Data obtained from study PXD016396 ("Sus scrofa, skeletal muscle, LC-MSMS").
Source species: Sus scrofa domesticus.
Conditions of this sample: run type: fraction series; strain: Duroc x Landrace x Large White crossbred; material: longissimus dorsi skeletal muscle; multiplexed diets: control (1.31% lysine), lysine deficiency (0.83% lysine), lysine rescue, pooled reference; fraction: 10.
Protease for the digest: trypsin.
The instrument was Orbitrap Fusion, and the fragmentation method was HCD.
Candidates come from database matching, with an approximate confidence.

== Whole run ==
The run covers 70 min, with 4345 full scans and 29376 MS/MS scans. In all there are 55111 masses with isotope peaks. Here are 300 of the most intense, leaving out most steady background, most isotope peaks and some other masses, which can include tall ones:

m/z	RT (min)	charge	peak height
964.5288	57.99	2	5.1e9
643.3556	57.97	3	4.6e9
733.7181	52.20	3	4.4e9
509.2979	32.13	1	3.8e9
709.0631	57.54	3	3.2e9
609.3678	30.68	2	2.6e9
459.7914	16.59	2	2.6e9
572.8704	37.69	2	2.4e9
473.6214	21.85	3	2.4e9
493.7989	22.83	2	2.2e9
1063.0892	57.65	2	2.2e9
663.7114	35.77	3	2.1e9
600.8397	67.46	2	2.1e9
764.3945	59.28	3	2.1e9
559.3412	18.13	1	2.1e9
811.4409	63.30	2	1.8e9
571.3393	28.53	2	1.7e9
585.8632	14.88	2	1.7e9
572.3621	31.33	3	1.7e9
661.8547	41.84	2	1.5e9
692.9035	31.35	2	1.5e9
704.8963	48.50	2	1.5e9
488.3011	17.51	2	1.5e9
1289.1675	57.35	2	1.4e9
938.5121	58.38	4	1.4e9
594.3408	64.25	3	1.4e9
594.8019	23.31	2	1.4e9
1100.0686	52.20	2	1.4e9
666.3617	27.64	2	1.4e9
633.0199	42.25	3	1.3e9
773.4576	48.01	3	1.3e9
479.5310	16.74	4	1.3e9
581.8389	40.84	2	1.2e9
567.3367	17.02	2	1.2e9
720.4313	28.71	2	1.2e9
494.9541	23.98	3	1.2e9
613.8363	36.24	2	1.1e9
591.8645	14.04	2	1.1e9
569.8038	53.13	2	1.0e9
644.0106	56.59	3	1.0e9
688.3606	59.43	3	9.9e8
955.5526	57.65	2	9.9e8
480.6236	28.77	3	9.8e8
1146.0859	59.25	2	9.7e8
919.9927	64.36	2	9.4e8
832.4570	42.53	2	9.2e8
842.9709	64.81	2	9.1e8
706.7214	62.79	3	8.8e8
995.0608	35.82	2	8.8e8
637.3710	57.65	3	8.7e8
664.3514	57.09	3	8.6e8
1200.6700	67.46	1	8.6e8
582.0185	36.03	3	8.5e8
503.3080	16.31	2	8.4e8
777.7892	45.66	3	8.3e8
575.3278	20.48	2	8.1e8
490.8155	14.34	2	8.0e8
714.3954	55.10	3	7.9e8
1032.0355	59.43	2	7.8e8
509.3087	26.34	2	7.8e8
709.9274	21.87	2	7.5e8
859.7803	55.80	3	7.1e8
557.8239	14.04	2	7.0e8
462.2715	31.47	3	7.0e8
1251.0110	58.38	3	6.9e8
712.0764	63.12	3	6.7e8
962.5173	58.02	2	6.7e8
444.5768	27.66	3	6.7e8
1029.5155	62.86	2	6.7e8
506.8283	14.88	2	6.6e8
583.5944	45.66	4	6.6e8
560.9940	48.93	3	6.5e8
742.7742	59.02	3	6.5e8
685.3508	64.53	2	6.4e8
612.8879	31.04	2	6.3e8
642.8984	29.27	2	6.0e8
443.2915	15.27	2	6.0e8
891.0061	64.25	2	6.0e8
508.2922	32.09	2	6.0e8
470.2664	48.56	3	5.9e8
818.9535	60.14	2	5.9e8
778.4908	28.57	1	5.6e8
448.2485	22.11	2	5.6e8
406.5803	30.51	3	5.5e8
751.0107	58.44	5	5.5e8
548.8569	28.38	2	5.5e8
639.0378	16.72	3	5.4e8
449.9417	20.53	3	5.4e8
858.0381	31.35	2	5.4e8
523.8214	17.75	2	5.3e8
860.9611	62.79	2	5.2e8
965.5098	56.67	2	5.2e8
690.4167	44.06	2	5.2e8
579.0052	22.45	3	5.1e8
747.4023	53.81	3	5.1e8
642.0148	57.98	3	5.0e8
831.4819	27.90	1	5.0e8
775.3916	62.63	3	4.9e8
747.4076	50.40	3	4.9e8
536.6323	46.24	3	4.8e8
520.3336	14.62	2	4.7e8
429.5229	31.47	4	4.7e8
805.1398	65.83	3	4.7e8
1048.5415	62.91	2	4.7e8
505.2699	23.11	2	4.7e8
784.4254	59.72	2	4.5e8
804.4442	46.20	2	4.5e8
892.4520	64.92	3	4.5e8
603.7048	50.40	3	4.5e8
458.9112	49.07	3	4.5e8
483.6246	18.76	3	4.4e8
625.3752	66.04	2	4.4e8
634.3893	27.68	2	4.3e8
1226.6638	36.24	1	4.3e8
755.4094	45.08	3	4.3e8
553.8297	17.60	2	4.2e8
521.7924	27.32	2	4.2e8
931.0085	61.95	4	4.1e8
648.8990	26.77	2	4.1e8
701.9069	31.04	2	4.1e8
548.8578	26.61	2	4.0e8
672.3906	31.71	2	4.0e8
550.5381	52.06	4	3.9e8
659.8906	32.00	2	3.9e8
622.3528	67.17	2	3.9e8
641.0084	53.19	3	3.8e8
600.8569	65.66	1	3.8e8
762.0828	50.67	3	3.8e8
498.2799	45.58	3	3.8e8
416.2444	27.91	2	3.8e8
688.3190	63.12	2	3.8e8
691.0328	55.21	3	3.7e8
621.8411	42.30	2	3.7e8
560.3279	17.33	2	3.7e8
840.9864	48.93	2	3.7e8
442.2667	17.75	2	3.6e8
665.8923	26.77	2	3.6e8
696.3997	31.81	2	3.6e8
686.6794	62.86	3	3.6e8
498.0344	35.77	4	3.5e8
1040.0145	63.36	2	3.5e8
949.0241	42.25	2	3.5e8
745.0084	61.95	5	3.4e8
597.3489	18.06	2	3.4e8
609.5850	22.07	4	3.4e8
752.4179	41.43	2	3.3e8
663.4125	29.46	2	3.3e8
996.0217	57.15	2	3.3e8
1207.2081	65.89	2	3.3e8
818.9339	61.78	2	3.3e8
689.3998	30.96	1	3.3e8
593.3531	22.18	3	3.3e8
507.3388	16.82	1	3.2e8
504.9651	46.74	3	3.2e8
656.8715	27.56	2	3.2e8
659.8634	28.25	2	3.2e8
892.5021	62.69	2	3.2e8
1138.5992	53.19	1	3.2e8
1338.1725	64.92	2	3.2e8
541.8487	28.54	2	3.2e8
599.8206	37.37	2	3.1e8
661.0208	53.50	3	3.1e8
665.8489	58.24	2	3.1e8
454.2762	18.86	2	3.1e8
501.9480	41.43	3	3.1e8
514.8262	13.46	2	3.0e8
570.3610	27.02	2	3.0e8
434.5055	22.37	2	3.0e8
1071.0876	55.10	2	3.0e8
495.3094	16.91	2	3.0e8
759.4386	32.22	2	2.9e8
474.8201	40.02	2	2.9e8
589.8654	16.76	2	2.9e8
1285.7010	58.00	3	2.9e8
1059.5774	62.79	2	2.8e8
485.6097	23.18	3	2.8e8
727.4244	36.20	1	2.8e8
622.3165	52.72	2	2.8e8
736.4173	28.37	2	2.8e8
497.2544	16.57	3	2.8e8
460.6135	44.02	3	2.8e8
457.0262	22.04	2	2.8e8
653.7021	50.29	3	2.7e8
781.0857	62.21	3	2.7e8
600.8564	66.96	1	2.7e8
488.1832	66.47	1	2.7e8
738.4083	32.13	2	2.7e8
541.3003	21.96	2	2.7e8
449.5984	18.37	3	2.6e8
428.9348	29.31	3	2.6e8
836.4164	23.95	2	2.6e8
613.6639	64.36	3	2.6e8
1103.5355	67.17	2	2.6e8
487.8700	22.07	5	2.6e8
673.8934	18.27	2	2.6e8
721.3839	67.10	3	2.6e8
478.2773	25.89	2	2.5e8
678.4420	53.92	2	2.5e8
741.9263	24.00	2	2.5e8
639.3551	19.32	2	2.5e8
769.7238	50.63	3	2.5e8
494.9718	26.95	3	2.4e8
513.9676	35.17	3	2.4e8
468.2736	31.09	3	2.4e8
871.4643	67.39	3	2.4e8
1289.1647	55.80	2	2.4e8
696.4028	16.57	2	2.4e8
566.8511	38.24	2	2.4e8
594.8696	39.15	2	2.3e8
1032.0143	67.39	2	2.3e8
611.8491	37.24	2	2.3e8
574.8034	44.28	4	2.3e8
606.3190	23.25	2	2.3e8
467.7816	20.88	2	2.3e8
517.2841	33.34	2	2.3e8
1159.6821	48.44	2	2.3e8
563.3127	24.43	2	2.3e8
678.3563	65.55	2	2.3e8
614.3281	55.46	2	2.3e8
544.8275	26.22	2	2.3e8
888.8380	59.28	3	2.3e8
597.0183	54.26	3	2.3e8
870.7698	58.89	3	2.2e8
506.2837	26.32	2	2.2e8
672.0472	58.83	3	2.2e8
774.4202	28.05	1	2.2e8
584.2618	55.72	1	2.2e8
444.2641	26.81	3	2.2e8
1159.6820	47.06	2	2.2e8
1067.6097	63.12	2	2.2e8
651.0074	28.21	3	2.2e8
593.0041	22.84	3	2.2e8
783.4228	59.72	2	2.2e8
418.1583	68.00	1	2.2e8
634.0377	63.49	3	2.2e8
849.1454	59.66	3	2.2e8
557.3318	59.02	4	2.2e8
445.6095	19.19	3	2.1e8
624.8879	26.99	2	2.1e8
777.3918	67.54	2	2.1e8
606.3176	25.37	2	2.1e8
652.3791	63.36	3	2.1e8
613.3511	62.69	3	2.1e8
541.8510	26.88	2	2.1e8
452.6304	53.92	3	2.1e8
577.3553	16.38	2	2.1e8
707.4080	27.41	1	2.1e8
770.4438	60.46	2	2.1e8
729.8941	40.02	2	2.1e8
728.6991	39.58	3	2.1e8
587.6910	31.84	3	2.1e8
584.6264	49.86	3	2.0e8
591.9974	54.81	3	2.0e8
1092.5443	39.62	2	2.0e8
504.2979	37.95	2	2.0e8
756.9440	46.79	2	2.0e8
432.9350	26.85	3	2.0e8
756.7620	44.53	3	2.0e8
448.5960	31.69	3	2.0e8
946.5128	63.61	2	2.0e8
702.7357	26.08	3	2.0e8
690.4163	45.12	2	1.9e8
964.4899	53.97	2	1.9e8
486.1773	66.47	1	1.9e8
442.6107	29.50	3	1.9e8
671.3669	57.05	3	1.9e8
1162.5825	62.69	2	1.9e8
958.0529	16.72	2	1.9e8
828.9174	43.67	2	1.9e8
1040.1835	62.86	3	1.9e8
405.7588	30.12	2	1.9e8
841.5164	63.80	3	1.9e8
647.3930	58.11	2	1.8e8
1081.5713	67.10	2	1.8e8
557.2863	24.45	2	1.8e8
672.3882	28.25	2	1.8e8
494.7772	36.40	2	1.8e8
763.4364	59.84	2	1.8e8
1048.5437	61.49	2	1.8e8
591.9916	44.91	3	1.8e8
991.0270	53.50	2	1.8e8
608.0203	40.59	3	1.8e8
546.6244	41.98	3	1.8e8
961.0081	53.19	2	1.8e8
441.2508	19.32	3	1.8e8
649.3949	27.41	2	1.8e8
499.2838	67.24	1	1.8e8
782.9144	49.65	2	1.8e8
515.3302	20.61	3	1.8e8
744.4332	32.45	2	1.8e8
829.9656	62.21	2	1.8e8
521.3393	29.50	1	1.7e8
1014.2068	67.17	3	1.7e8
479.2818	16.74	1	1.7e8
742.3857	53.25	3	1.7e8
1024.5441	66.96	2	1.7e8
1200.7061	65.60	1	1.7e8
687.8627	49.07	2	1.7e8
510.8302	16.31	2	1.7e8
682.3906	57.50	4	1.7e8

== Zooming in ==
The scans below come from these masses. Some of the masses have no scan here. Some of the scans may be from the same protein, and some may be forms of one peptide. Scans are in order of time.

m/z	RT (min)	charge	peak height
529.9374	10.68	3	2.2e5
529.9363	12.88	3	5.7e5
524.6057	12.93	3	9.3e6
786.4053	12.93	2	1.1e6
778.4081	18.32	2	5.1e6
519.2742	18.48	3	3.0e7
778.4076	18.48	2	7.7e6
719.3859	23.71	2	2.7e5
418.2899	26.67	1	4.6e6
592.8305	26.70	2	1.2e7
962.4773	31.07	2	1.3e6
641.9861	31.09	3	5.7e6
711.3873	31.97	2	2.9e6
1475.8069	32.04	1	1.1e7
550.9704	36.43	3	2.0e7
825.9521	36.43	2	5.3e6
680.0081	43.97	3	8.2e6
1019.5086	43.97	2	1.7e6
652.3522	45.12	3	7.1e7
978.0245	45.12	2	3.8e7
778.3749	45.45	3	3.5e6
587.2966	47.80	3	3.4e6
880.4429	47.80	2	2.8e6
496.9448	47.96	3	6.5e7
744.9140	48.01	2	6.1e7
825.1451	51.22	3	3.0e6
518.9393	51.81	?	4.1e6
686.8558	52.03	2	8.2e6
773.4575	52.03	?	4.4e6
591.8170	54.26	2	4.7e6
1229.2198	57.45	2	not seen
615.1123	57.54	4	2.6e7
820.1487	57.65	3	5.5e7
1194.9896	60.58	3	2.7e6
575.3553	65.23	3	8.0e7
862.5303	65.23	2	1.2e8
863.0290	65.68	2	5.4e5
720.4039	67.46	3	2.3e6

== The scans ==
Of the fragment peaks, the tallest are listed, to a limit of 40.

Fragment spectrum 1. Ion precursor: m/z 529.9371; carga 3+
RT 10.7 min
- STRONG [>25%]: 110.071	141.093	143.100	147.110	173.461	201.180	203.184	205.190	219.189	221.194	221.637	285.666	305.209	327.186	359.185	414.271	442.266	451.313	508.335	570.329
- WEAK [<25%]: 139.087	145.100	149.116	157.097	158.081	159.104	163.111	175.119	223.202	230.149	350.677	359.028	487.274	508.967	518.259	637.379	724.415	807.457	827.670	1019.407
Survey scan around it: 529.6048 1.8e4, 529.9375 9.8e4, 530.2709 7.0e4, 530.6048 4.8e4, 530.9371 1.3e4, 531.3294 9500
Suggested sequence: (itraq8)-HQM(ox)M(ox)SEGK(itraq8) (confidence 99%)
From: Titin (A0A480SN35)
Assignments: b(1) = 442.266, b(2)(2+) = 285.666, y(2) = 508.335, H immonium = 110.071, b(3)(2+) = 359.185, a(1) = 414.271, b(1)(2+) = 221.637, b(2) = 570.329, tag ion = 305.209, y(1) = 451.313, y(4) = 724.415, y(3) = 637.379, b(3)-NH3(2+) = 350.677

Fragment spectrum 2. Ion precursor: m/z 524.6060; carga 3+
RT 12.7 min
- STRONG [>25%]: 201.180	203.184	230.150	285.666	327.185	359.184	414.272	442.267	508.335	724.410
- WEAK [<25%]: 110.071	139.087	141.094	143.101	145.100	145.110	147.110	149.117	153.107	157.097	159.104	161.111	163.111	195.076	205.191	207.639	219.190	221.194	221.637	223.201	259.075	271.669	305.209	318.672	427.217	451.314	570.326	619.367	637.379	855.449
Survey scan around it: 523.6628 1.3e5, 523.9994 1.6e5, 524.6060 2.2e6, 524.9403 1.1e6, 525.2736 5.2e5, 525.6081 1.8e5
Relative to scan 1, this peptide measures about 15.99 Da lighter. Shared peaks include that scan's b(1)(2+), b(2), b(2)(2+), b(3)(2+), y(1), y(2), y(3) and y(4).
Suggested sequence: (itraq8)-HQM(ox)MSEGK(itraq8) (confidence 99%)
From: Titin (A0A480SN35)
Assignments: b(2)(2+) = 285.666, b(1) = 442.267, b(3)(2+) = 359.184, y(2) = 508.335, a(1) = 414.272, y(4) = 724.410, H immonium = 110.071, b(1)(2+) = 221.637, tag ion = 305.209, y(3) = 637.379, b(2) = 570.326, y(1) = 451.314, y(5) = 855.449, y(3)-H2O = 619.367

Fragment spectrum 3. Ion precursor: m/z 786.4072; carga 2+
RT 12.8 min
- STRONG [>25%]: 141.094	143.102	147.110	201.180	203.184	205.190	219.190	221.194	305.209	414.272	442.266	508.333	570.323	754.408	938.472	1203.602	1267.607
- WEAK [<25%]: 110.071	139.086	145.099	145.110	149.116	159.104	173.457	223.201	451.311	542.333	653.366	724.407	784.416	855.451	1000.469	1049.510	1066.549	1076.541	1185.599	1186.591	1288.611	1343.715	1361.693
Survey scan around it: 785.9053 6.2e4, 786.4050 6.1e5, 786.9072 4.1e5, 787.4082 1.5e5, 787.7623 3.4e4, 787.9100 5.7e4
The same neutral mass as scan 2, at another charge and at about the same time. Shared peaks include scan 2's b(1), b(2), y(1), y(2), y(4) and y(5).
Suggested sequence: (itraq8)-HQM(ox)MSEGK(itraq8) (confidence 85%); alternatively (itraq8)-HQMM(ox)SEGK(itraq8) (confidence 15%)
Too few site-determining ions to place the modification firmly.
From: Titin (A0A480SN35)
Assignments (top candidate): b(1) = 442.266, a(1) = 414.272, b(2) = 570.323, y(2) = 508.333, tag ion = 305.209, y(4) = 724.407, y(5) = 855.451, y(1) = 451.311, H immonium = 110.071, b(6)-CH4SO = 1000.469, a(2) = 542.333

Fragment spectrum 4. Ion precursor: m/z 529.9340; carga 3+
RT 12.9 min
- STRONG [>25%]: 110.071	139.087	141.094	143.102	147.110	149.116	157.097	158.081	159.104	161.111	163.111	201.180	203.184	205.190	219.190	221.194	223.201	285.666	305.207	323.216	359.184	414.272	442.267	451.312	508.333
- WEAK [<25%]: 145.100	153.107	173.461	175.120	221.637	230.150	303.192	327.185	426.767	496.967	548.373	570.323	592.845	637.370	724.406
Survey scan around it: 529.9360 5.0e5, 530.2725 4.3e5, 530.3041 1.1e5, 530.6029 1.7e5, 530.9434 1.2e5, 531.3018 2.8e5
Same precursor as scan 1, but 2 min later. The peaks in common include scan 1's b(1)(2+), b(2), b(2)(2+), b(3)(2+), y(1), y(2), y(3) and y(4).
Suggested sequence: (itraq8)-HQM(ox)M(ox)SEGK(itraq8) (confidence 99%)
From: Titin (A0A480SN35)
Assignments: b(1) = 442.267, H immonium = 110.071, y(1) = 451.312, b(2)(2+) = 285.666, tag ion = 305.207, y(2) = 508.333, b(3)(2+) = 359.184, a(1) = 414.272, y(4) = 724.406, b(1)(2+) = 221.637, y(3) = 637.370, b(2) = 570.323

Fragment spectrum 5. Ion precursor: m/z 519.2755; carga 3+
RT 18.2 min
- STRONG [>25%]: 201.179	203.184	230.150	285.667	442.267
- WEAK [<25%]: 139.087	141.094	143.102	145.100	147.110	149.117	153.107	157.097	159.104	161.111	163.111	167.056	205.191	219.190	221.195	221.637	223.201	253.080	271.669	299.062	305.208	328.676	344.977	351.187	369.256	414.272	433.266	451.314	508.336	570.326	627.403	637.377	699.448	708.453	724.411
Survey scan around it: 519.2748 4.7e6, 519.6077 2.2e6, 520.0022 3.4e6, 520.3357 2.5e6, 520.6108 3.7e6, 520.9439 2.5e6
Against scan 2, the neutral mass is about 15.99 Da lighter. Recurring here: scan 2's b(1), b(1)(2+), b(2), b(2)(2+), y(1), y(2), y(3) and y(4). Shifted by that mass, divided by the ion's charge: scan 2's b(3)(2+) to 351.187.
Suggested sequence: (itraq8)-HQMMSEGK(itraq8) (confidence 99%)
From: Titin (A0A480SN35)
Assignments: b(2)(2+) = 285.667, b(1) = 442.267, y(2) = 508.336, tag ion = 305.208, b(1)(2+) = 221.637, a(1) = 414.272, y(1) = 451.314, b(3)(2+) = 351.187, y(4) = 724.411, b(2) = 570.326, y(3) = 637.377

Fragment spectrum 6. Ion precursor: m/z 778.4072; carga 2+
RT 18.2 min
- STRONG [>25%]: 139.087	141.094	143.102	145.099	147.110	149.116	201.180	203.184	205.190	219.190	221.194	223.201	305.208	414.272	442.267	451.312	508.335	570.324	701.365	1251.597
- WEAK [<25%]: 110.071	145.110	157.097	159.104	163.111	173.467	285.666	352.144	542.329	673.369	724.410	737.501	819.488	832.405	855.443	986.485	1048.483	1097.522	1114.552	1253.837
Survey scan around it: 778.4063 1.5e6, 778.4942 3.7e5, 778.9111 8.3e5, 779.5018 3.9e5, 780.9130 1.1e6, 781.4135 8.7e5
The same neutral mass as scan 5, in a different charge state and at about the same time. Shared peaks include scan 5's b(1), b(2), y(1), y(2) and y(4).
Suggested sequence: (itraq8)-HQMMSEGK(itraq8) (confidence 99%)
From: Titin (A0A480SN35)
Assignments: b(1) = 442.267, b(2) = 570.324, a(1) = 414.272, tag ion = 305.208, y(1) = 451.312, y(2) = 508.335, b(3) = 701.365, y(4) = 724.410, y(6) = 986.485, b(4) = 832.405, H immonium = 110.071, y(5) = 855.443, y(7) = 1114.552, a(3) = 673.369, b(6) = 1048.483, a(2) = 542.329, y(7)-NH3 = 1097.522

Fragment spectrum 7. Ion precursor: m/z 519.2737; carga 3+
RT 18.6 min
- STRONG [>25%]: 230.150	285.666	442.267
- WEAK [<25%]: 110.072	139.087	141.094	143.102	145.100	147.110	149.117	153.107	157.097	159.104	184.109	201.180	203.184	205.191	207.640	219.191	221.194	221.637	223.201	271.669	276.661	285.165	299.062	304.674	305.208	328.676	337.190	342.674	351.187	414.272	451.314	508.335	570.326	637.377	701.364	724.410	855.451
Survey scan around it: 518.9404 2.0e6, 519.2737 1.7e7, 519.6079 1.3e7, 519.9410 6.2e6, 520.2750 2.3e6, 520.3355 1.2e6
The same neutral mass as scan 6, at another charge and at about the same time. Shared peaks include that scan's b(1), b(2), b(3), y(1), y(2), y(4) and y(5).
Suggested sequence: (itraq8)-HQMMSEGK(itraq8) (confidence 99%)
From: Titin (A0A480SN35)
Assignments: b(2)(2+) = 285.666, b(1) = 442.267, y(2) = 508.335, a(1) = 414.272, b(3)(2+) = 351.187, b(1)(2+) = 221.637, y(4) = 724.410, b(2) = 570.326, tag ion = 305.208, y(1) = 451.314, y(3) = 637.377, H immonium = 110.072, y(5) = 855.451, b(3) = 701.364, b(3)-NH3(2+) = 342.674, b(2)-H2O(2+) = 276.661

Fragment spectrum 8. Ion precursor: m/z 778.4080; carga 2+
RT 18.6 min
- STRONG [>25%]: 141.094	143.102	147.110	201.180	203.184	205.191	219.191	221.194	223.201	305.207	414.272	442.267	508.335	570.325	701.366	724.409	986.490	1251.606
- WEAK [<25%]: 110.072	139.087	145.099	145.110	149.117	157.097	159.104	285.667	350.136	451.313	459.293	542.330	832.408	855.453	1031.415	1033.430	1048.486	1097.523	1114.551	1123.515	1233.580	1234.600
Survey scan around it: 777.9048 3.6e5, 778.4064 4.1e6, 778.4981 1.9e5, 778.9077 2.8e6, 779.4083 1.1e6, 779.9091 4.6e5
Same precursor as scan 6 and at about the same time. The peaks in common include that scan's b(4), b(6), y(1), y(2), y(4), y(5), y(6) and y(7).
Suggested sequence: (itraq8)-HQMMSEGK(itraq8) (confidence 99%)
From: Titin (A0A480SN35)
Assignments: b(1) = 442.267, b(2) = 570.325, a(1) = 414.272, y(2) = 508.335, b(3) = 701.366, y(6) = 986.490, y(4) = 724.409, b(4) = 832.408, y(1) = 451.313, y(7) = 1114.551, y(5) = 855.453, H immonium = 110.072, a(2) = 542.330, b(6) = 1048.486, y(7)-NH3 = 1097.523

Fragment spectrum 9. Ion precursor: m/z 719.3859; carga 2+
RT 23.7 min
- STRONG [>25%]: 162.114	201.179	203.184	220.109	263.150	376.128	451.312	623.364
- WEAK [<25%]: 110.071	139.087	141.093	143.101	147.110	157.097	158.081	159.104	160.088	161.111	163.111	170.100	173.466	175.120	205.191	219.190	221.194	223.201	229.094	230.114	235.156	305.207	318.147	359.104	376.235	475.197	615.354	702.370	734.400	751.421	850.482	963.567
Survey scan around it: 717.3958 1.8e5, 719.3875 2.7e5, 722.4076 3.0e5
Suggested sequence: NNM(ox)VIVQGDK(itraq8) (confidence 99%)
From: Titin (A0A480SN35)
Assignments: b(3) = 376.128, y(1) = 451.312, y(3) = 623.364, b(2) = 229.094, y(5) = 850.482, b(3)-NH3 = 359.104, y(4) = 751.421, b(4) = 475.197, y(4)-NH3 = 734.400, y(6) = 963.567

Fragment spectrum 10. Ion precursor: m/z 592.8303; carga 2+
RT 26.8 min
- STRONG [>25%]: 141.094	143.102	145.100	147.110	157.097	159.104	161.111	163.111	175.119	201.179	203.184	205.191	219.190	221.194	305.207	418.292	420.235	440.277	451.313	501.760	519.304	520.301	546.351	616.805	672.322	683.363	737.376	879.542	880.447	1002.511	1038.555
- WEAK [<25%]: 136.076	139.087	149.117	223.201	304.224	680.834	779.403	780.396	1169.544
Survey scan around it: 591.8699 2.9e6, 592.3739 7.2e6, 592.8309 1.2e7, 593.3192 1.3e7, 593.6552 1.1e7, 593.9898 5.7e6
Suggested sequence: (itraq8)-TNYVVER (confidence 40%)
From: Titin (A0A480SN35), if the peptide is right
Assignments: y(1) = 175.119, b(3) = 683.363, b(2) = 520.301, Y immonium = 136.076, y(6) = 779.403

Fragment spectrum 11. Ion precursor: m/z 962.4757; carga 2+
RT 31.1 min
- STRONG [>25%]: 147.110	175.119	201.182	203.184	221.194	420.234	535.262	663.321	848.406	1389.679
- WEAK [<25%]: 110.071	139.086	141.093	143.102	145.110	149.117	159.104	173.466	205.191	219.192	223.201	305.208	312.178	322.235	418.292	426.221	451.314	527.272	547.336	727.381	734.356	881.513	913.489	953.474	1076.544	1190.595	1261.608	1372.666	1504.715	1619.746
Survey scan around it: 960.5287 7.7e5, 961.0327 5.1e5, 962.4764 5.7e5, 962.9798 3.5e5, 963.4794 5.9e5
Suggested sequence: (itraq8)-DDQANYSVSLTNHR (confidence 99%)
From: Titin (A0A480SN35)
Assignments: b(2) = 535.262, b(1) = 420.234, y(1) = 175.119, y(12) = 1389.679, b(3) = 663.321, b(5) = 848.406, y(6) = 727.381, b(4) = 734.356, y(13) = 1504.715, y(8) = 913.489, y(11) = 1261.608, y(10) = 1190.595, H immonium = 110.071, y(2) = 312.178, y(9) = 1076.544, y(4) = 527.272, y(3) = 426.221, precursor-H2O(2+) = 953.474, y(12)-NH3 = 1372.666

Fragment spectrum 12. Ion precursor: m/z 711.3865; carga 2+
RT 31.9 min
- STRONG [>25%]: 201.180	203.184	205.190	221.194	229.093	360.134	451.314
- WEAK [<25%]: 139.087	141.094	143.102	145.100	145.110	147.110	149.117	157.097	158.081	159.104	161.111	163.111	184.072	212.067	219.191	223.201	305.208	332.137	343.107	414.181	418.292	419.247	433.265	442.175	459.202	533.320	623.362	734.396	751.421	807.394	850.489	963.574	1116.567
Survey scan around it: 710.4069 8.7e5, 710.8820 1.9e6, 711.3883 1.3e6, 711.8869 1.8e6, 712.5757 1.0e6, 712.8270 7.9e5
Compared with scan 9, this peptide measures about 16.00 Da lighter. Recurring here: that scan's b(2), y(1), y(3), y(4), y(5) and y(6). Moved by the same mass: that scan's b(3) to 360.134, b(4) to 459.202.
Suggested sequence: NNMVIVQGDK(itraq8) (confidence 99%)
From: Titin (A0A480SN35)
Assignments: b(2) = 229.093, b(3) = 360.134, y(1) = 451.314, y(3) = 623.362, y(5) = 850.489, b(2)-NH3 = 212.067, b(4) = 459.202, b(3)-NH3 = 343.107, y(6) = 963.574, y(4)-NH3 = 734.396, y(4) = 751.421, b(4)-NH3 = 442.175, a(3) = 332.137

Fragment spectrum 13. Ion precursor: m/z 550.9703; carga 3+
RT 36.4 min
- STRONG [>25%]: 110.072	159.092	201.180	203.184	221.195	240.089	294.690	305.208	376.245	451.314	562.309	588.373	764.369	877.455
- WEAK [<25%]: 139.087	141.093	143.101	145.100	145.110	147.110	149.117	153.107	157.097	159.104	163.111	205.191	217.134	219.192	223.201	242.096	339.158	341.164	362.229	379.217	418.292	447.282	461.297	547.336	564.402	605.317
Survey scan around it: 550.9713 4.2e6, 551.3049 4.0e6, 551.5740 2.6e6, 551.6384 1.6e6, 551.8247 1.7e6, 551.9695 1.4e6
Suggested sequence: (itraq8)-AADSDLWHK(itraq8) (confidence 99%)
From: Titin (A0A480SN35)
Assignments: b(5) = 764.369, y(1) = 451.314, W immonium = 159.092, y(2)(2+) = 294.690, b(1) = 376.245, y(2) = 588.373, tag ion = 305.208, b(6) = 877.455, b(3) = 562.309, H immonium = 110.072, b(2) = 447.282, y(3)-NH3(2+) = 379.217

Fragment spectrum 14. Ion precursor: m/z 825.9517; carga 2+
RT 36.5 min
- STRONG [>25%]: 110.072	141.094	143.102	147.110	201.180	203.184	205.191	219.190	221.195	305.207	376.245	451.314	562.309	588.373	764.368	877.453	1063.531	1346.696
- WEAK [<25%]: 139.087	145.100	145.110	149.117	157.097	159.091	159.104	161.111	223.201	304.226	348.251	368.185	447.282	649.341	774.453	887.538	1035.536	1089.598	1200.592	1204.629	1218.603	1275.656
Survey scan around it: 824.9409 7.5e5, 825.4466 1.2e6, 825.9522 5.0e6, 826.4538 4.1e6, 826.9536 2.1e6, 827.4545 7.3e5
Same neutral mass as scan 13, in a different charge state and at about the same time. The peaks in common include scan 13's b(1), b(2), b(3), b(5), b(6), y(1) and y(2).
Suggested sequence: (itraq8)-AADSDLWHK(itraq8) (confidence 99%)
From: Titin (A0A480SN35)
Assignments: b(5) = 764.368, y(1) = 451.314, b(1) = 376.245, y(2) = 588.373, b(6) = 877.453, b(3) = 562.309, b(7) = 1063.531, H immonium = 110.072, b(2) = 447.282, y(3) = 774.453, a(7) = 1035.536, y(6) = 1089.598, y(4) = 887.538, b(8) = 1200.592, y(8) = 1275.656, W immonium = 159.091, b(4) = 649.341, a(1) = 348.251, y(7) = 1204.629

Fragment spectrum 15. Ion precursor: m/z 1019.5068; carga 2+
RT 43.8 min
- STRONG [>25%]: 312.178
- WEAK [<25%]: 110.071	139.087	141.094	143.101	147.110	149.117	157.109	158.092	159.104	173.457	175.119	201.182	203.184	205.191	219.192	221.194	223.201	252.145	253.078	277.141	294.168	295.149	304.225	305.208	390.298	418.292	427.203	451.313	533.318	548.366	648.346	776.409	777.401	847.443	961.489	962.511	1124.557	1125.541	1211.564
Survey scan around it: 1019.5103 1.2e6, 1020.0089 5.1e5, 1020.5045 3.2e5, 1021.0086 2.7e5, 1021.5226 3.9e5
Suggested sequence: (itraq8)-LDDQANYSVSLTN(deam)HR (confidence 99%)
From: Titin (A0A480SN35)
Assignments: y(2) = 312.178, y(1) = 175.119, b(1) = 418.292, b(3) = 648.346, b(2) = 533.318, y(2)-H2O = 294.168, b(4) = 776.409, b(5) = 847.443, b(6) = 961.489, y(2)-NH3 = 295.149, H immonium = 110.071, y(3) = 427.203, b(7) = 1124.557, a(1) = 390.298, y(1)-H2O = 157.109, b(8) = 1211.564, y(1)-NH3 = 158.092

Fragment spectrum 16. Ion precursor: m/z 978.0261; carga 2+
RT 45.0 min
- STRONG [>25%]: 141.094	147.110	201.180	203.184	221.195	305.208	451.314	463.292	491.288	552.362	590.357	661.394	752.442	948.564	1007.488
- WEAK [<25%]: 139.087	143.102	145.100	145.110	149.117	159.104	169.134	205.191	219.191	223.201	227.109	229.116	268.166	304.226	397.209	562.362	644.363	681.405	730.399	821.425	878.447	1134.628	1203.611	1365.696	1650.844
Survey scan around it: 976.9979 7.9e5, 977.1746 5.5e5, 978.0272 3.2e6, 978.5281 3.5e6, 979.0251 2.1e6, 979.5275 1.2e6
Suggested sequence: (itraq8)-WVAC(cam)GEPVAETK(itraq8) (confidence 99%)
From: Titin (A0A480SN35)
Assignments: b(1) = 491.288, b(2) = 590.357, b(6) = 1007.488, y(6) = 948.564, a(1) = 463.292, y(2) = 552.362, y(1) = 451.314, b(3) = 661.394, y(4) = 752.442, a(2) = 562.362, y(3) = 681.405, b(4) = 821.425, b(5) = 878.447, y(10) = 1365.696, b(8) = 1203.611, int(EPVA) = 397.209, y(8) = 1134.628, int(PVA) = 268.166

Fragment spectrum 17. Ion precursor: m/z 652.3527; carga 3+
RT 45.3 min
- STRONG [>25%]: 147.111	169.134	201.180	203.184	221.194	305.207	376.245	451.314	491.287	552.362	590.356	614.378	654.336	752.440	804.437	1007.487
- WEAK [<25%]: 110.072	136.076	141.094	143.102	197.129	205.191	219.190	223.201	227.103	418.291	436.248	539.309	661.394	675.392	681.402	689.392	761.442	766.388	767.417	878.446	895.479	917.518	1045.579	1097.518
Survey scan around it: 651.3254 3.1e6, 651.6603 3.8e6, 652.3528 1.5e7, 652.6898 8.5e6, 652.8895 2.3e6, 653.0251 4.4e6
The same neutral mass as scan 16, at another charge and at about the same time. Recurring here: that scan's b(2), b(3), b(5), b(6), y(1), y(2), y(3) and y(4).
Suggested sequence: (itraq8)-WVAC(cam)GEPVAETK(itraq8) (confidence 99%)
From: Titin (A0A480SN35)
Assignments: y(1) = 451.314, y(2) = 552.362, b(1) = 491.287, b(6) = 1007.487, b(2) = 590.356, y(4) = 752.440, b(3) = 661.394, y(7)(2+) = 539.309, y(3) = 681.402, b(5) = 878.446

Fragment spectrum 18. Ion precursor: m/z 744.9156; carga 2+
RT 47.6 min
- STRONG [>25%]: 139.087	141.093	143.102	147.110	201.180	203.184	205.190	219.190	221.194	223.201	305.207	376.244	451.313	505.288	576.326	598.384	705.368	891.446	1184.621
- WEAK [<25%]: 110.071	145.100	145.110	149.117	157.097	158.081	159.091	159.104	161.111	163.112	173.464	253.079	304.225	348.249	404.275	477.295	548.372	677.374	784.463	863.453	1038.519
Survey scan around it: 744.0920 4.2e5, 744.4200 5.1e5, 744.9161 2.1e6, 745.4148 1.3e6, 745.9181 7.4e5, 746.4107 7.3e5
Suggested sequence: (itraq8)-AEAEWFK(itraq8) (confidence 99%)
From: Titin (A0A480SN35)
Assignments: b(4) = 705.368, b(1) = 376.244, y(1) = 451.313, b(2) = 505.288, b(3) = 576.326, b(5) = 891.446, y(2) = 598.384, W immonium = 159.091, y(3) = 784.463, a(5) = 863.453, a(4) = 677.374, b(6) = 1038.519, a(2) = 477.295, a(1) = 348.249

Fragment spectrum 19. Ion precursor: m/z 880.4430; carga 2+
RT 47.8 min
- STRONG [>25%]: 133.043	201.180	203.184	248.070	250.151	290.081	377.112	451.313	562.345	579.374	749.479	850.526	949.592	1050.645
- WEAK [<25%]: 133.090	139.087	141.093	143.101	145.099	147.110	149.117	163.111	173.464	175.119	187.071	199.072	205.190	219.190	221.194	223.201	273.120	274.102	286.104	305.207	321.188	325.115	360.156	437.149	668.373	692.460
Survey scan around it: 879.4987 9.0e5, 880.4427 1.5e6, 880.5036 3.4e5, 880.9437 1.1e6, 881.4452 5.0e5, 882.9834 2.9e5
Suggested sequence: ADSC(cam)EFTVTGLQK(itraq8) (confidence 99%)
From: Titin (A0A480SN35)
Assignments: y(1) = 451.313, y(5) = 850.526, y(4) = 749.479, y(7) = 1050.645, y(2) = 579.374, y(2)-NH3 = 562.345, y(6) = 949.592, int(SC(cam)E) = 377.112, C(cam) immonium = 133.043, b(2) = 187.071, y(3) = 692.460, b(3) = 274.102, int(C(cam)EF) = 437.149

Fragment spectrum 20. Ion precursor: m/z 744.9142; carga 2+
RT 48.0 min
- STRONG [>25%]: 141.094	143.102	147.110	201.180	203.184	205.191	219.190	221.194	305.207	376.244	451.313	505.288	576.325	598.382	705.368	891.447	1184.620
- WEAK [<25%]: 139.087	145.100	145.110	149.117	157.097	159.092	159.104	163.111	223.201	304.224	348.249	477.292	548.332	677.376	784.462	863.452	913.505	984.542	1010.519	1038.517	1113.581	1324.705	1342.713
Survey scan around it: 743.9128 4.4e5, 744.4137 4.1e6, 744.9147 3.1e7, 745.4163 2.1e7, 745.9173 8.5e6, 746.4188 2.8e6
The same precursor as scan 18 and at about the same time. The peaks in common include that scan's b(2), b(3), b(4), b(5), b(6), y(1), y(2) and y(3).
Suggested sequence: (itraq8)-AEAEWFK(itraq8) (confidence 99%)
From: Titin (A0A480SN35)
Assignments: b(4) = 705.368, b(1) = 376.244, b(2) = 505.288, y(1) = 451.313, b(3) = 576.325, b(5) = 891.447, y(2) = 598.382, y(3) = 784.462, W immonium = 159.092, a(5) = 863.452, b(6) = 1038.517, a(2) = 477.292, a(4) = 677.376, y(5) = 984.542, y(6) = 1113.581, a(1) = 348.249, a(3) = 548.332, a(6) = 1010.519, y(4) = 913.505

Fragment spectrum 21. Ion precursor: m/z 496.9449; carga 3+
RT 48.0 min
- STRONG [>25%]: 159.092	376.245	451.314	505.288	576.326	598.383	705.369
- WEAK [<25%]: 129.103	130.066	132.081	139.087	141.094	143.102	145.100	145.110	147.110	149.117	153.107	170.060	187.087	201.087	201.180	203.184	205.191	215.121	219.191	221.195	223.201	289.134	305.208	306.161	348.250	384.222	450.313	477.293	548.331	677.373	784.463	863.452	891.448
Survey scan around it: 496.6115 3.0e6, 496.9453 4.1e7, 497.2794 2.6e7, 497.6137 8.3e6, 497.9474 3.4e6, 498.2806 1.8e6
Same neutral mass as scan 20, in a different charge state and at about the same time. The peaks in common include that scan's b(1), b(2), b(3), b(4), b(5), y(1), y(2) and y(3).
Suggested sequence: (itraq8)-AEAEWFK(itraq8) (confidence 99%)
From: Titin (A0A480SN35)
Assignments: W immonium = 159.092, y(1) = 451.314, b(2) = 505.288, b(4) = 705.369, b(3) = 576.326, b(1) = 376.245, y(2) = 598.383, a(4) = 677.373, a(2) = 477.293, a(3) = 548.331, int(EA) = 201.087, a(1) = 348.250, y(3) = 784.463, a(5) = 863.452, b(5) = 891.448, y(3)-NH3(2+) = 384.222

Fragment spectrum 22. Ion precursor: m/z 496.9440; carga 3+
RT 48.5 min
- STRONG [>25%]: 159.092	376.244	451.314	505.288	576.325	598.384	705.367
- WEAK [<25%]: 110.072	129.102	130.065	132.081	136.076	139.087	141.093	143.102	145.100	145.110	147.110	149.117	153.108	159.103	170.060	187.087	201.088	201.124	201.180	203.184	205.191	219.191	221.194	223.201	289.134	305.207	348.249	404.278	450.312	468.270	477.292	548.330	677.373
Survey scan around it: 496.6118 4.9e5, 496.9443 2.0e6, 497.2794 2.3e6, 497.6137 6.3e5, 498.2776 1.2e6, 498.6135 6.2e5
The same precursor as scan 21 and at about the same time. The peaks in common include scan 21's b(1), b(2), b(3), b(4), y(1) and y(2).
Suggested sequence: (itraq8)-AEAEWFK(itraq8) (confidence 99%)
From: Titin (A0A480SN35)
Assignments: W immonium = 159.092, y(1) = 451.314, b(2) = 505.288, b(4) = 705.367, b(1) = 376.244, b(3) = 576.325, y(2) = 598.384, a(4) = 677.373, a(2) = 477.292, a(3) = 548.330, a(1) = 348.249

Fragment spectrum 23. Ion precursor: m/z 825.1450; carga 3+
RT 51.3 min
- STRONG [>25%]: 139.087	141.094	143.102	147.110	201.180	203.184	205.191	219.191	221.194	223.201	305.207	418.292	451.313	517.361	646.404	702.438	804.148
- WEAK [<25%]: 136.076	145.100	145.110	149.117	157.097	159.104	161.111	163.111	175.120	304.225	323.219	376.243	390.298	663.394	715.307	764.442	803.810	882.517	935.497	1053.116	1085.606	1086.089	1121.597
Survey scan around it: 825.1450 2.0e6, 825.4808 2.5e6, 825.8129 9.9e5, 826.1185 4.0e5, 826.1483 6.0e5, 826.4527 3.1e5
Suggested sequence: (itraq8)-IVEPLK(itraq8)DIETM(ox)EK(itraq8) (confidence 90%)
From: Titin (A0A480SN35)
Assignments: b(1) = 418.292, b(3) = 646.404, y(1) = 451.313, tag ion = 305.207, b(2) = 517.361, precursor-CH4SO(3+) 13C = 804.148, b(7)(2+) = 702.438, a(1) = 390.298, precursor-CH4SO(3+) = 803.810, y(4)-CH4SO = 764.442, y(3)-CH4SO = 663.394, y(7)-CH4SO = 1121.597

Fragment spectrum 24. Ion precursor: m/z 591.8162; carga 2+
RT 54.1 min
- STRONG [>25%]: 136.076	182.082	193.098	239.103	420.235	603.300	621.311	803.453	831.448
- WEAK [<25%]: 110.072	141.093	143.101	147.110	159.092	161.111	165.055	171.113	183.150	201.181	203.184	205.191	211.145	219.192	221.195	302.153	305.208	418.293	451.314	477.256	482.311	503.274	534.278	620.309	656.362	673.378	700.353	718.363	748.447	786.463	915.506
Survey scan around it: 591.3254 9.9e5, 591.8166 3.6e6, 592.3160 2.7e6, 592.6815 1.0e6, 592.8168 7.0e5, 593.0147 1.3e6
Suggested sequence: (itraq8)-DGGSPILGY (confidence 50%); alternatively (itraq8)-DGGSPIIGY (confidence 50%)
These differ only by I and L, which have the same mass.
From: Titin (A0A480SN35)
Assignments (top candidate): b(4) = 621.311, b(4)-H2O = 603.300, y(1) = 182.082, b(6) = 831.448, Y immonium = 136.076, y(2) = 239.103, a(6) = 803.453, b(1) = 420.235, b(3) = 534.278, int(PI-CO) = 183.150, b(5)-H2O = 700.353, b(5) = 718.363, int(LG) = 171.113, b(2) = 477.256, int(PI) = 211.145

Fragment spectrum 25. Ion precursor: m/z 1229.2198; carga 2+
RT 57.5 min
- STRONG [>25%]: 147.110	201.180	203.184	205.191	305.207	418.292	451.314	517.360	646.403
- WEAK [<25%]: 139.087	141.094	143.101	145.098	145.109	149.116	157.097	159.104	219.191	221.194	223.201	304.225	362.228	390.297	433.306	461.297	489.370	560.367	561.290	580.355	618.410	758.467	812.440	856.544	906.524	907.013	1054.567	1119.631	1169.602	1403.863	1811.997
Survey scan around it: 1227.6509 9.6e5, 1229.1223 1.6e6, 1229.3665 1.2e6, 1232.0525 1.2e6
Compared with scan 23, the neutral mass is about 15.99 Da lighter. The peaks in common include that scan's b(1), b(2), b(3) and y(1).
Suggested sequence: (itraq8)-IVEPLK(itraq8)DIETMEK(itraq8) (confidence 99%)
From: Titin (A0A480SN35)
Assignments: b(1) = 418.292, b(3) = 646.403, b(2) = 517.360, y(1) = 451.314, a(1) = 390.297, y(6) = 1054.567, y(4) = 812.440, y(10)(2+) = 906.524, y(1)-H2O = 433.306, y(2) = 580.355, b(7) = 1403.863, int(PLK(itraq8)D) = 758.467, b(5) = 856.544, a(3) = 618.410, a(2) = 489.370, y(7) = 1169.602

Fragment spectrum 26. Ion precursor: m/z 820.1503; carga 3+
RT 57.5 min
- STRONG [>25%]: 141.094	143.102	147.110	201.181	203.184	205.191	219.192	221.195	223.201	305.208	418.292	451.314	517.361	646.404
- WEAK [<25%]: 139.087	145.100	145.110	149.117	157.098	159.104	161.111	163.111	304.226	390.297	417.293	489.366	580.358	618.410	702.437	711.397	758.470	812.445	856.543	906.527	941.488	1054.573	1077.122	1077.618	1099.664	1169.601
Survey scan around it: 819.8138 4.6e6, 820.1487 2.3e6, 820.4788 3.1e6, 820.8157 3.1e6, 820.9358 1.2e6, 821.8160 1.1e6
Suggested sequence: (itraq8)-IVEPLK(itraq8)DIETMEK(itraq8) as its M+1 isotope (confidence 99%)
From: Titin (A0A480SN35)
Assignments: b(1) = 418.292, b(3) = 646.404, b(2) = 517.361, y(1) = 451.314, a(1) = 390.297, b(7)(2+) = 702.437, y(2) = 580.358, y(4) = 812.445, y(10)(2+) = 906.527, y(5) = 941.488, y(3) = 711.397, int(PLK(itraq8)D) = 758.470, y(6) = 1054.573, y(7) = 1169.601, b(5) = 856.543, a(3) = 618.410, a(2) = 489.366

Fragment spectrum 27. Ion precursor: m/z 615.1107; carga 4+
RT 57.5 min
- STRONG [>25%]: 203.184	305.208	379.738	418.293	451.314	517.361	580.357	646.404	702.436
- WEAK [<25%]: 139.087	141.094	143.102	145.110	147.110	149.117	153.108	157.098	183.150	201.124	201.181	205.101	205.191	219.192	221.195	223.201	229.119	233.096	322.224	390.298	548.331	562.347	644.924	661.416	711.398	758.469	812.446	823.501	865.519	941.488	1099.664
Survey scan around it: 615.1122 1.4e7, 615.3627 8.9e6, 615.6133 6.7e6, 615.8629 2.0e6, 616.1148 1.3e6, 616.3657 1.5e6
The same neutral mass as scan 25, in a different charge state and at about the same time. Shared peaks include scan 25's b(1), b(2), b(3), y(1), y(2) and y(4).
Suggested sequence: (itraq8)-IVEPLK(itraq8)DIETMEK(itraq8) (confidence 99%)
From: Titin (A0A480SN35)
Assignments: b(1) = 418.293, b(3) = 646.404, y(1) = 451.314, b(2) = 517.361, b(7)(2+) = 702.436, y(2) = 580.357, int(PLK(itraq8)D) = 758.469, int(VE-CO) = 201.124, y(2)-H2O = 562.347, y(3) = 711.398, y(4) = 812.446, int(K(itraq8)D) = 548.331, a(1) = 390.298, int(VE) = 229.119, b(6)(2+) = 644.924, int(TM-CO) = 205.101, b(9)(2+) = 823.501, y(5) = 941.488, int(LK(itraq8)D) = 661.416, int(TM) = 233.096

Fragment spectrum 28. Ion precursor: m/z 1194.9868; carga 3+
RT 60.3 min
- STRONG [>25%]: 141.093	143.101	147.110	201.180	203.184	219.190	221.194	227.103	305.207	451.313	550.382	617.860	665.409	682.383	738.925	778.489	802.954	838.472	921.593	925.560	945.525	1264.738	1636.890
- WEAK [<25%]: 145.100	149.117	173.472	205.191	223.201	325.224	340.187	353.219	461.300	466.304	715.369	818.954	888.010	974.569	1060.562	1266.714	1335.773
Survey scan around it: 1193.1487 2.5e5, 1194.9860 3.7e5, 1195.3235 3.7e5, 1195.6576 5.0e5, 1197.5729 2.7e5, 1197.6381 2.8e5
Suggested sequence: (itraq8)-PSK(itraq8)PTDEIQAVDTQEAPEIFLDVK(itraq8) (confidence 99%)
From: Titin (A0A480SN35)
Assignments: y(1) = 451.313, y(2) = 550.382, b(9)(2+) = 802.954, b(10)(2+) = 838.472, y(8) = 1264.738, b(7)(2+) = 682.383, y(3) = 665.409, b(12)(2+) = 945.525, y(5) = 925.560, int(PE) = 227.103, b(6)(2+) = 617.860, b(8)(2+) = 738.925, y(4) = 778.489, b(3) = 921.593, int(PEI) = 340.187, b(11)(2+) = 888.010, b(3)(2+) = 461.300, y(9) = 1335.773

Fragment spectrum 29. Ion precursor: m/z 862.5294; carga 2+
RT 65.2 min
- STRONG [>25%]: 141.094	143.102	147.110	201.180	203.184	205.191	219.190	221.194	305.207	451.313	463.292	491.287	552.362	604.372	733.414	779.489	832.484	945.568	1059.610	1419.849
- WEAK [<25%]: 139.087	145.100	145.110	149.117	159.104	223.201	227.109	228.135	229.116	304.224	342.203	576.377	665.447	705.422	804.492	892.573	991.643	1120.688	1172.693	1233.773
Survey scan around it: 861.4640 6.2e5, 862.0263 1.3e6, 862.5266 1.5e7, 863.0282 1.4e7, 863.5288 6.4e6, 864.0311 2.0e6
Suggested sequence: (itraq8)-WLEVINITK(itraq8) (confidence 99%)
From: Titin (A0A480SN35)
Assignments: b(3) = 733.414, b(1) = 491.287, b(4) = 832.484, y(1) = 451.313, y(2) = 552.362, b(2) = 604.372, b(6) = 1059.610, a(1) = 463.292, y(4) = 779.489, b(5) = 945.568, y(5) = 892.573, y(3) = 665.447, y(8) = 1233.773, int(EV) = 229.116, y(7) = 1120.688, b(7) = 1172.693, y(6) = 991.643, a(2) = 576.377, a(4) = 804.492, int(IN) = 228.135, a(3) = 705.422, int(LEV) = 342.203

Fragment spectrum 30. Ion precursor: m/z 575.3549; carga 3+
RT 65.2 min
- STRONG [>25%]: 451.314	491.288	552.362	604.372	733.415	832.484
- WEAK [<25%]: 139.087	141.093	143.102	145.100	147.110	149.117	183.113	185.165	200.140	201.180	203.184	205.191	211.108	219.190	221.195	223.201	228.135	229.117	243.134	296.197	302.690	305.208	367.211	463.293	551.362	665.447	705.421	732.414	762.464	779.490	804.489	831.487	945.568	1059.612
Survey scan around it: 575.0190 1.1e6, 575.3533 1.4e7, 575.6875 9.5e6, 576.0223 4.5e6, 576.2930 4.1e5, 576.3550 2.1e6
The same neutral mass as scan 29, in a different charge state and at about the same time. Shared peaks include that scan's b(3), b(4), b(5), b(6), y(1), y(2), y(3) and y(4).
Suggested sequence: (itraq8)-WLEVINITK(itraq8) (confidence 99%)
From: Titin (A0A480SN35)
Assignments: b(3) = 733.415, y(2) = 552.362, b(4) = 832.484, b(1) = 491.288, y(1) = 451.314, b(2) = 604.372, int(IN-CO) = 200.140, int(IN) = 228.135, y(4) = 779.490, b(6) = 1059.612, y(3) = 665.447, b(5) = 945.568, a(1) = 463.293, a(3) = 705.421, a(4) = 804.489, int(LE) = 243.134, int(EV) = 229.117, y(4)-NH3 = 762.464, int(EV-H2O) = 211.108

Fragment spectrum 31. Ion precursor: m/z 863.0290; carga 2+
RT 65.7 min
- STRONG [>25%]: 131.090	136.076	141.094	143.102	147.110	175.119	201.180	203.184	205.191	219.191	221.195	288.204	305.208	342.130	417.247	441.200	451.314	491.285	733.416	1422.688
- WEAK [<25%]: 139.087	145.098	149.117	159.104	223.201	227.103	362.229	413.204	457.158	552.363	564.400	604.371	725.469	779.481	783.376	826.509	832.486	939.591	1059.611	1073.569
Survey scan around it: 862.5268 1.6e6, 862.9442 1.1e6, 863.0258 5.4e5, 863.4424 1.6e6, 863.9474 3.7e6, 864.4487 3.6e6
Suggested sequence: (itraq8)-WLEVINITK(itraq8) as its M+1 isotope (confidence 99%)
From: Titin (A0A480SN35)
Assignments: y(1) = 451.314, tag ion = 305.208, b(1) = 491.285, b(3) = 733.416, b(4) = 832.486, y(4) = 779.481, y(2) = 552.363, b(6) = 1059.611, b(2) = 604.371

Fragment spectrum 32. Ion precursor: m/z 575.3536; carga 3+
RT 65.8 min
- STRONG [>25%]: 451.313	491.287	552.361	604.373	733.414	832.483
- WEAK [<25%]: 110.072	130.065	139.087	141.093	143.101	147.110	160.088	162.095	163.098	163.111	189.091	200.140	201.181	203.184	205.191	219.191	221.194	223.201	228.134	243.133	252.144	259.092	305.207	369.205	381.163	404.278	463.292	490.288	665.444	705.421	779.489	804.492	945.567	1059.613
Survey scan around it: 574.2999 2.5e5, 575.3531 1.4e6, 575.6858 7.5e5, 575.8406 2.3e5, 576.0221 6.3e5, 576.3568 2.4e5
Same precursor as scan 30. The peaks in common include scan 30's b(3), b(4), b(5), b(6), y(1), y(2), y(3) and y(4).
Suggested sequence: (itraq8)-WLEVINITK(itraq8) (confidence 99%)
From: Titin (A0A480SN35)
Assignments: b(3) = 733.414, y(2) = 552.361, y(1) = 451.313, b(1) = 491.287, b(4) = 832.483, b(2) = 604.373, int(IN) = 228.134, a(1) = 463.292, int(IN-CO) = 200.140, y(4) = 779.489, b(5) = 945.567, b(6) = 1059.613, y(3) = 665.444, a(3) = 705.421, a(4) = 804.492, int(LE) = 243.133

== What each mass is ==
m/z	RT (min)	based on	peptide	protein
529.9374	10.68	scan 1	(itraq8)-HQM(ox)M(ox)SEGK(itraq8)	Titin (A0A480SN35)
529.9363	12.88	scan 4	(itraq8)-HQM(ox)M(ox)SEGK(itraq8)	Titin (A0A480SN35)
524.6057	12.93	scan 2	(itraq8)-HQM(ox)MSEGK(itraq8)	Titin (A0A480SN35)
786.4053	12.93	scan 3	(itraq8)-HQM(ox)MSEGK(itraq8) (site uncertain)	Titin (A0A480SN35)
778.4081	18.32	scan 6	(itraq8)-HQMMSEGK(itraq8)	Titin (A0A480SN35)
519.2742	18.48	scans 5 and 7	(itraq8)-HQMMSEGK(itraq8)	Titin (A0A480SN35)
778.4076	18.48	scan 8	(itraq8)-HQMMSEGK(itraq8)	Titin (A0A480SN35)
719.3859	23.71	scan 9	NNM(ox)VIVQGDK(itraq8)	Titin (A0A480SN35)
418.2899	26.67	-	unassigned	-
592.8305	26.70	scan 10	(itraq8)-TNYVVER (only a guess)	Titin (A0A480SN35), if the peptide is right
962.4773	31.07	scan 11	(itraq8)-DDQANYSVSLTNHR	Titin (A0A480SN35)
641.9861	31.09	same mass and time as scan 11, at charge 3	(itraq8)-DDQANYSVSLTNHR	Titin (A0A480SN35)
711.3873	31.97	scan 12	NNMVIVQGDK(itraq8)	Titin (A0A480SN35)
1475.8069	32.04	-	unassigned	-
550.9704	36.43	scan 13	(itraq8)-AADSDLWHK(itraq8)	Titin (A0A480SN35)
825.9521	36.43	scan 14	(itraq8)-AADSDLWHK(itraq8)	Titin (A0A480SN35)
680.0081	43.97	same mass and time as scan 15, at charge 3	(itraq8)-LDDQANYSVSLTN(deam)HR	Titin (A0A480SN35)
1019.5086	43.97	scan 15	(itraq8)-LDDQANYSVSLTN(deam)HR	Titin (A0A480SN35)
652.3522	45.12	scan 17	(itraq8)-WVAC(cam)GEPVAETK(itraq8)	Titin (A0A480SN35)
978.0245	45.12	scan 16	(itraq8)-WVAC(cam)GEPVAETK(itraq8)	Titin (A0A480SN35)
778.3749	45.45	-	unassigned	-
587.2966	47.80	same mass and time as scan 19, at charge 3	ADSC(cam)EFTVTGLQK(itraq8)	Titin (A0A480SN35)
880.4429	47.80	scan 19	ADSC(cam)EFTVTGLQK(itraq8)	Titin (A0A480SN35)
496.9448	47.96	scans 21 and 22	(itraq8)-AEAEWFK(itraq8)	Titin (A0A480SN35)
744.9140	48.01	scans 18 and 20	(itraq8)-AEAEWFK(itraq8)	Titin (A0A480SN35)
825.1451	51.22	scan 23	(itraq8)-IVEPLK(itraq8)DIETM(ox)EK(itraq8)	Titin (A0A480SN35)
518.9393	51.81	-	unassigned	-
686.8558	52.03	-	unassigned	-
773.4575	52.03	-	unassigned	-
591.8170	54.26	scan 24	(itraq8)-DGGSPILGY (I or L uncertain)	Titin (A0A480SN35)
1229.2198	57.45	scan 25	(itraq8)-IVEPLK(itraq8)DIETMEK(itraq8)	Titin (A0A480SN35)
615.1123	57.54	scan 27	(itraq8)-IVEPLK(itraq8)DIETMEK(itraq8)	Titin (A0A480SN35)
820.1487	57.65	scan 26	(itraq8)-IVEPLK(itraq8)DIETMEK(itraq8) as its M+1 isotope	Titin (A0A480SN35)
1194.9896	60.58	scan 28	(itraq8)-PSK(itraq8)PTDEIQAVDTQEAPEIFLDVK(itraq8)	Titin (A0A480SN35)
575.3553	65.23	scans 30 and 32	(itraq8)-WLEVINITK(itraq8)	Titin (A0A480SN35)
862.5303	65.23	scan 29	(itraq8)-WLEVINITK(itraq8)	Titin (A0A480SN35)
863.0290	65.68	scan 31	(itraq8)-WLEVINITK(itraq8) as its M+1 isotope	Titin (A0A480SN35)
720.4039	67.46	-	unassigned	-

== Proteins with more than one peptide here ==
- Scans 1, 2, 3, 4, 5, 6, 7, 8, 9, 11, 12, 13, 14, 15, 16, 17, 18, 19, 20, 21, 22, 23, 24, 25, 26, 27, 28, 29, 30, 31 and 32: 12 peptides of Titin (A0A480SN35). These scans cover residues 7478-7492, 7511-7523, 7722-7739, 7804-7810, 7918-7930, 8093-8101, 8409-8420, 8447-8470, 8599-8607 and 8864-8872 of its 28113 residues. Scan 10 may belong here too.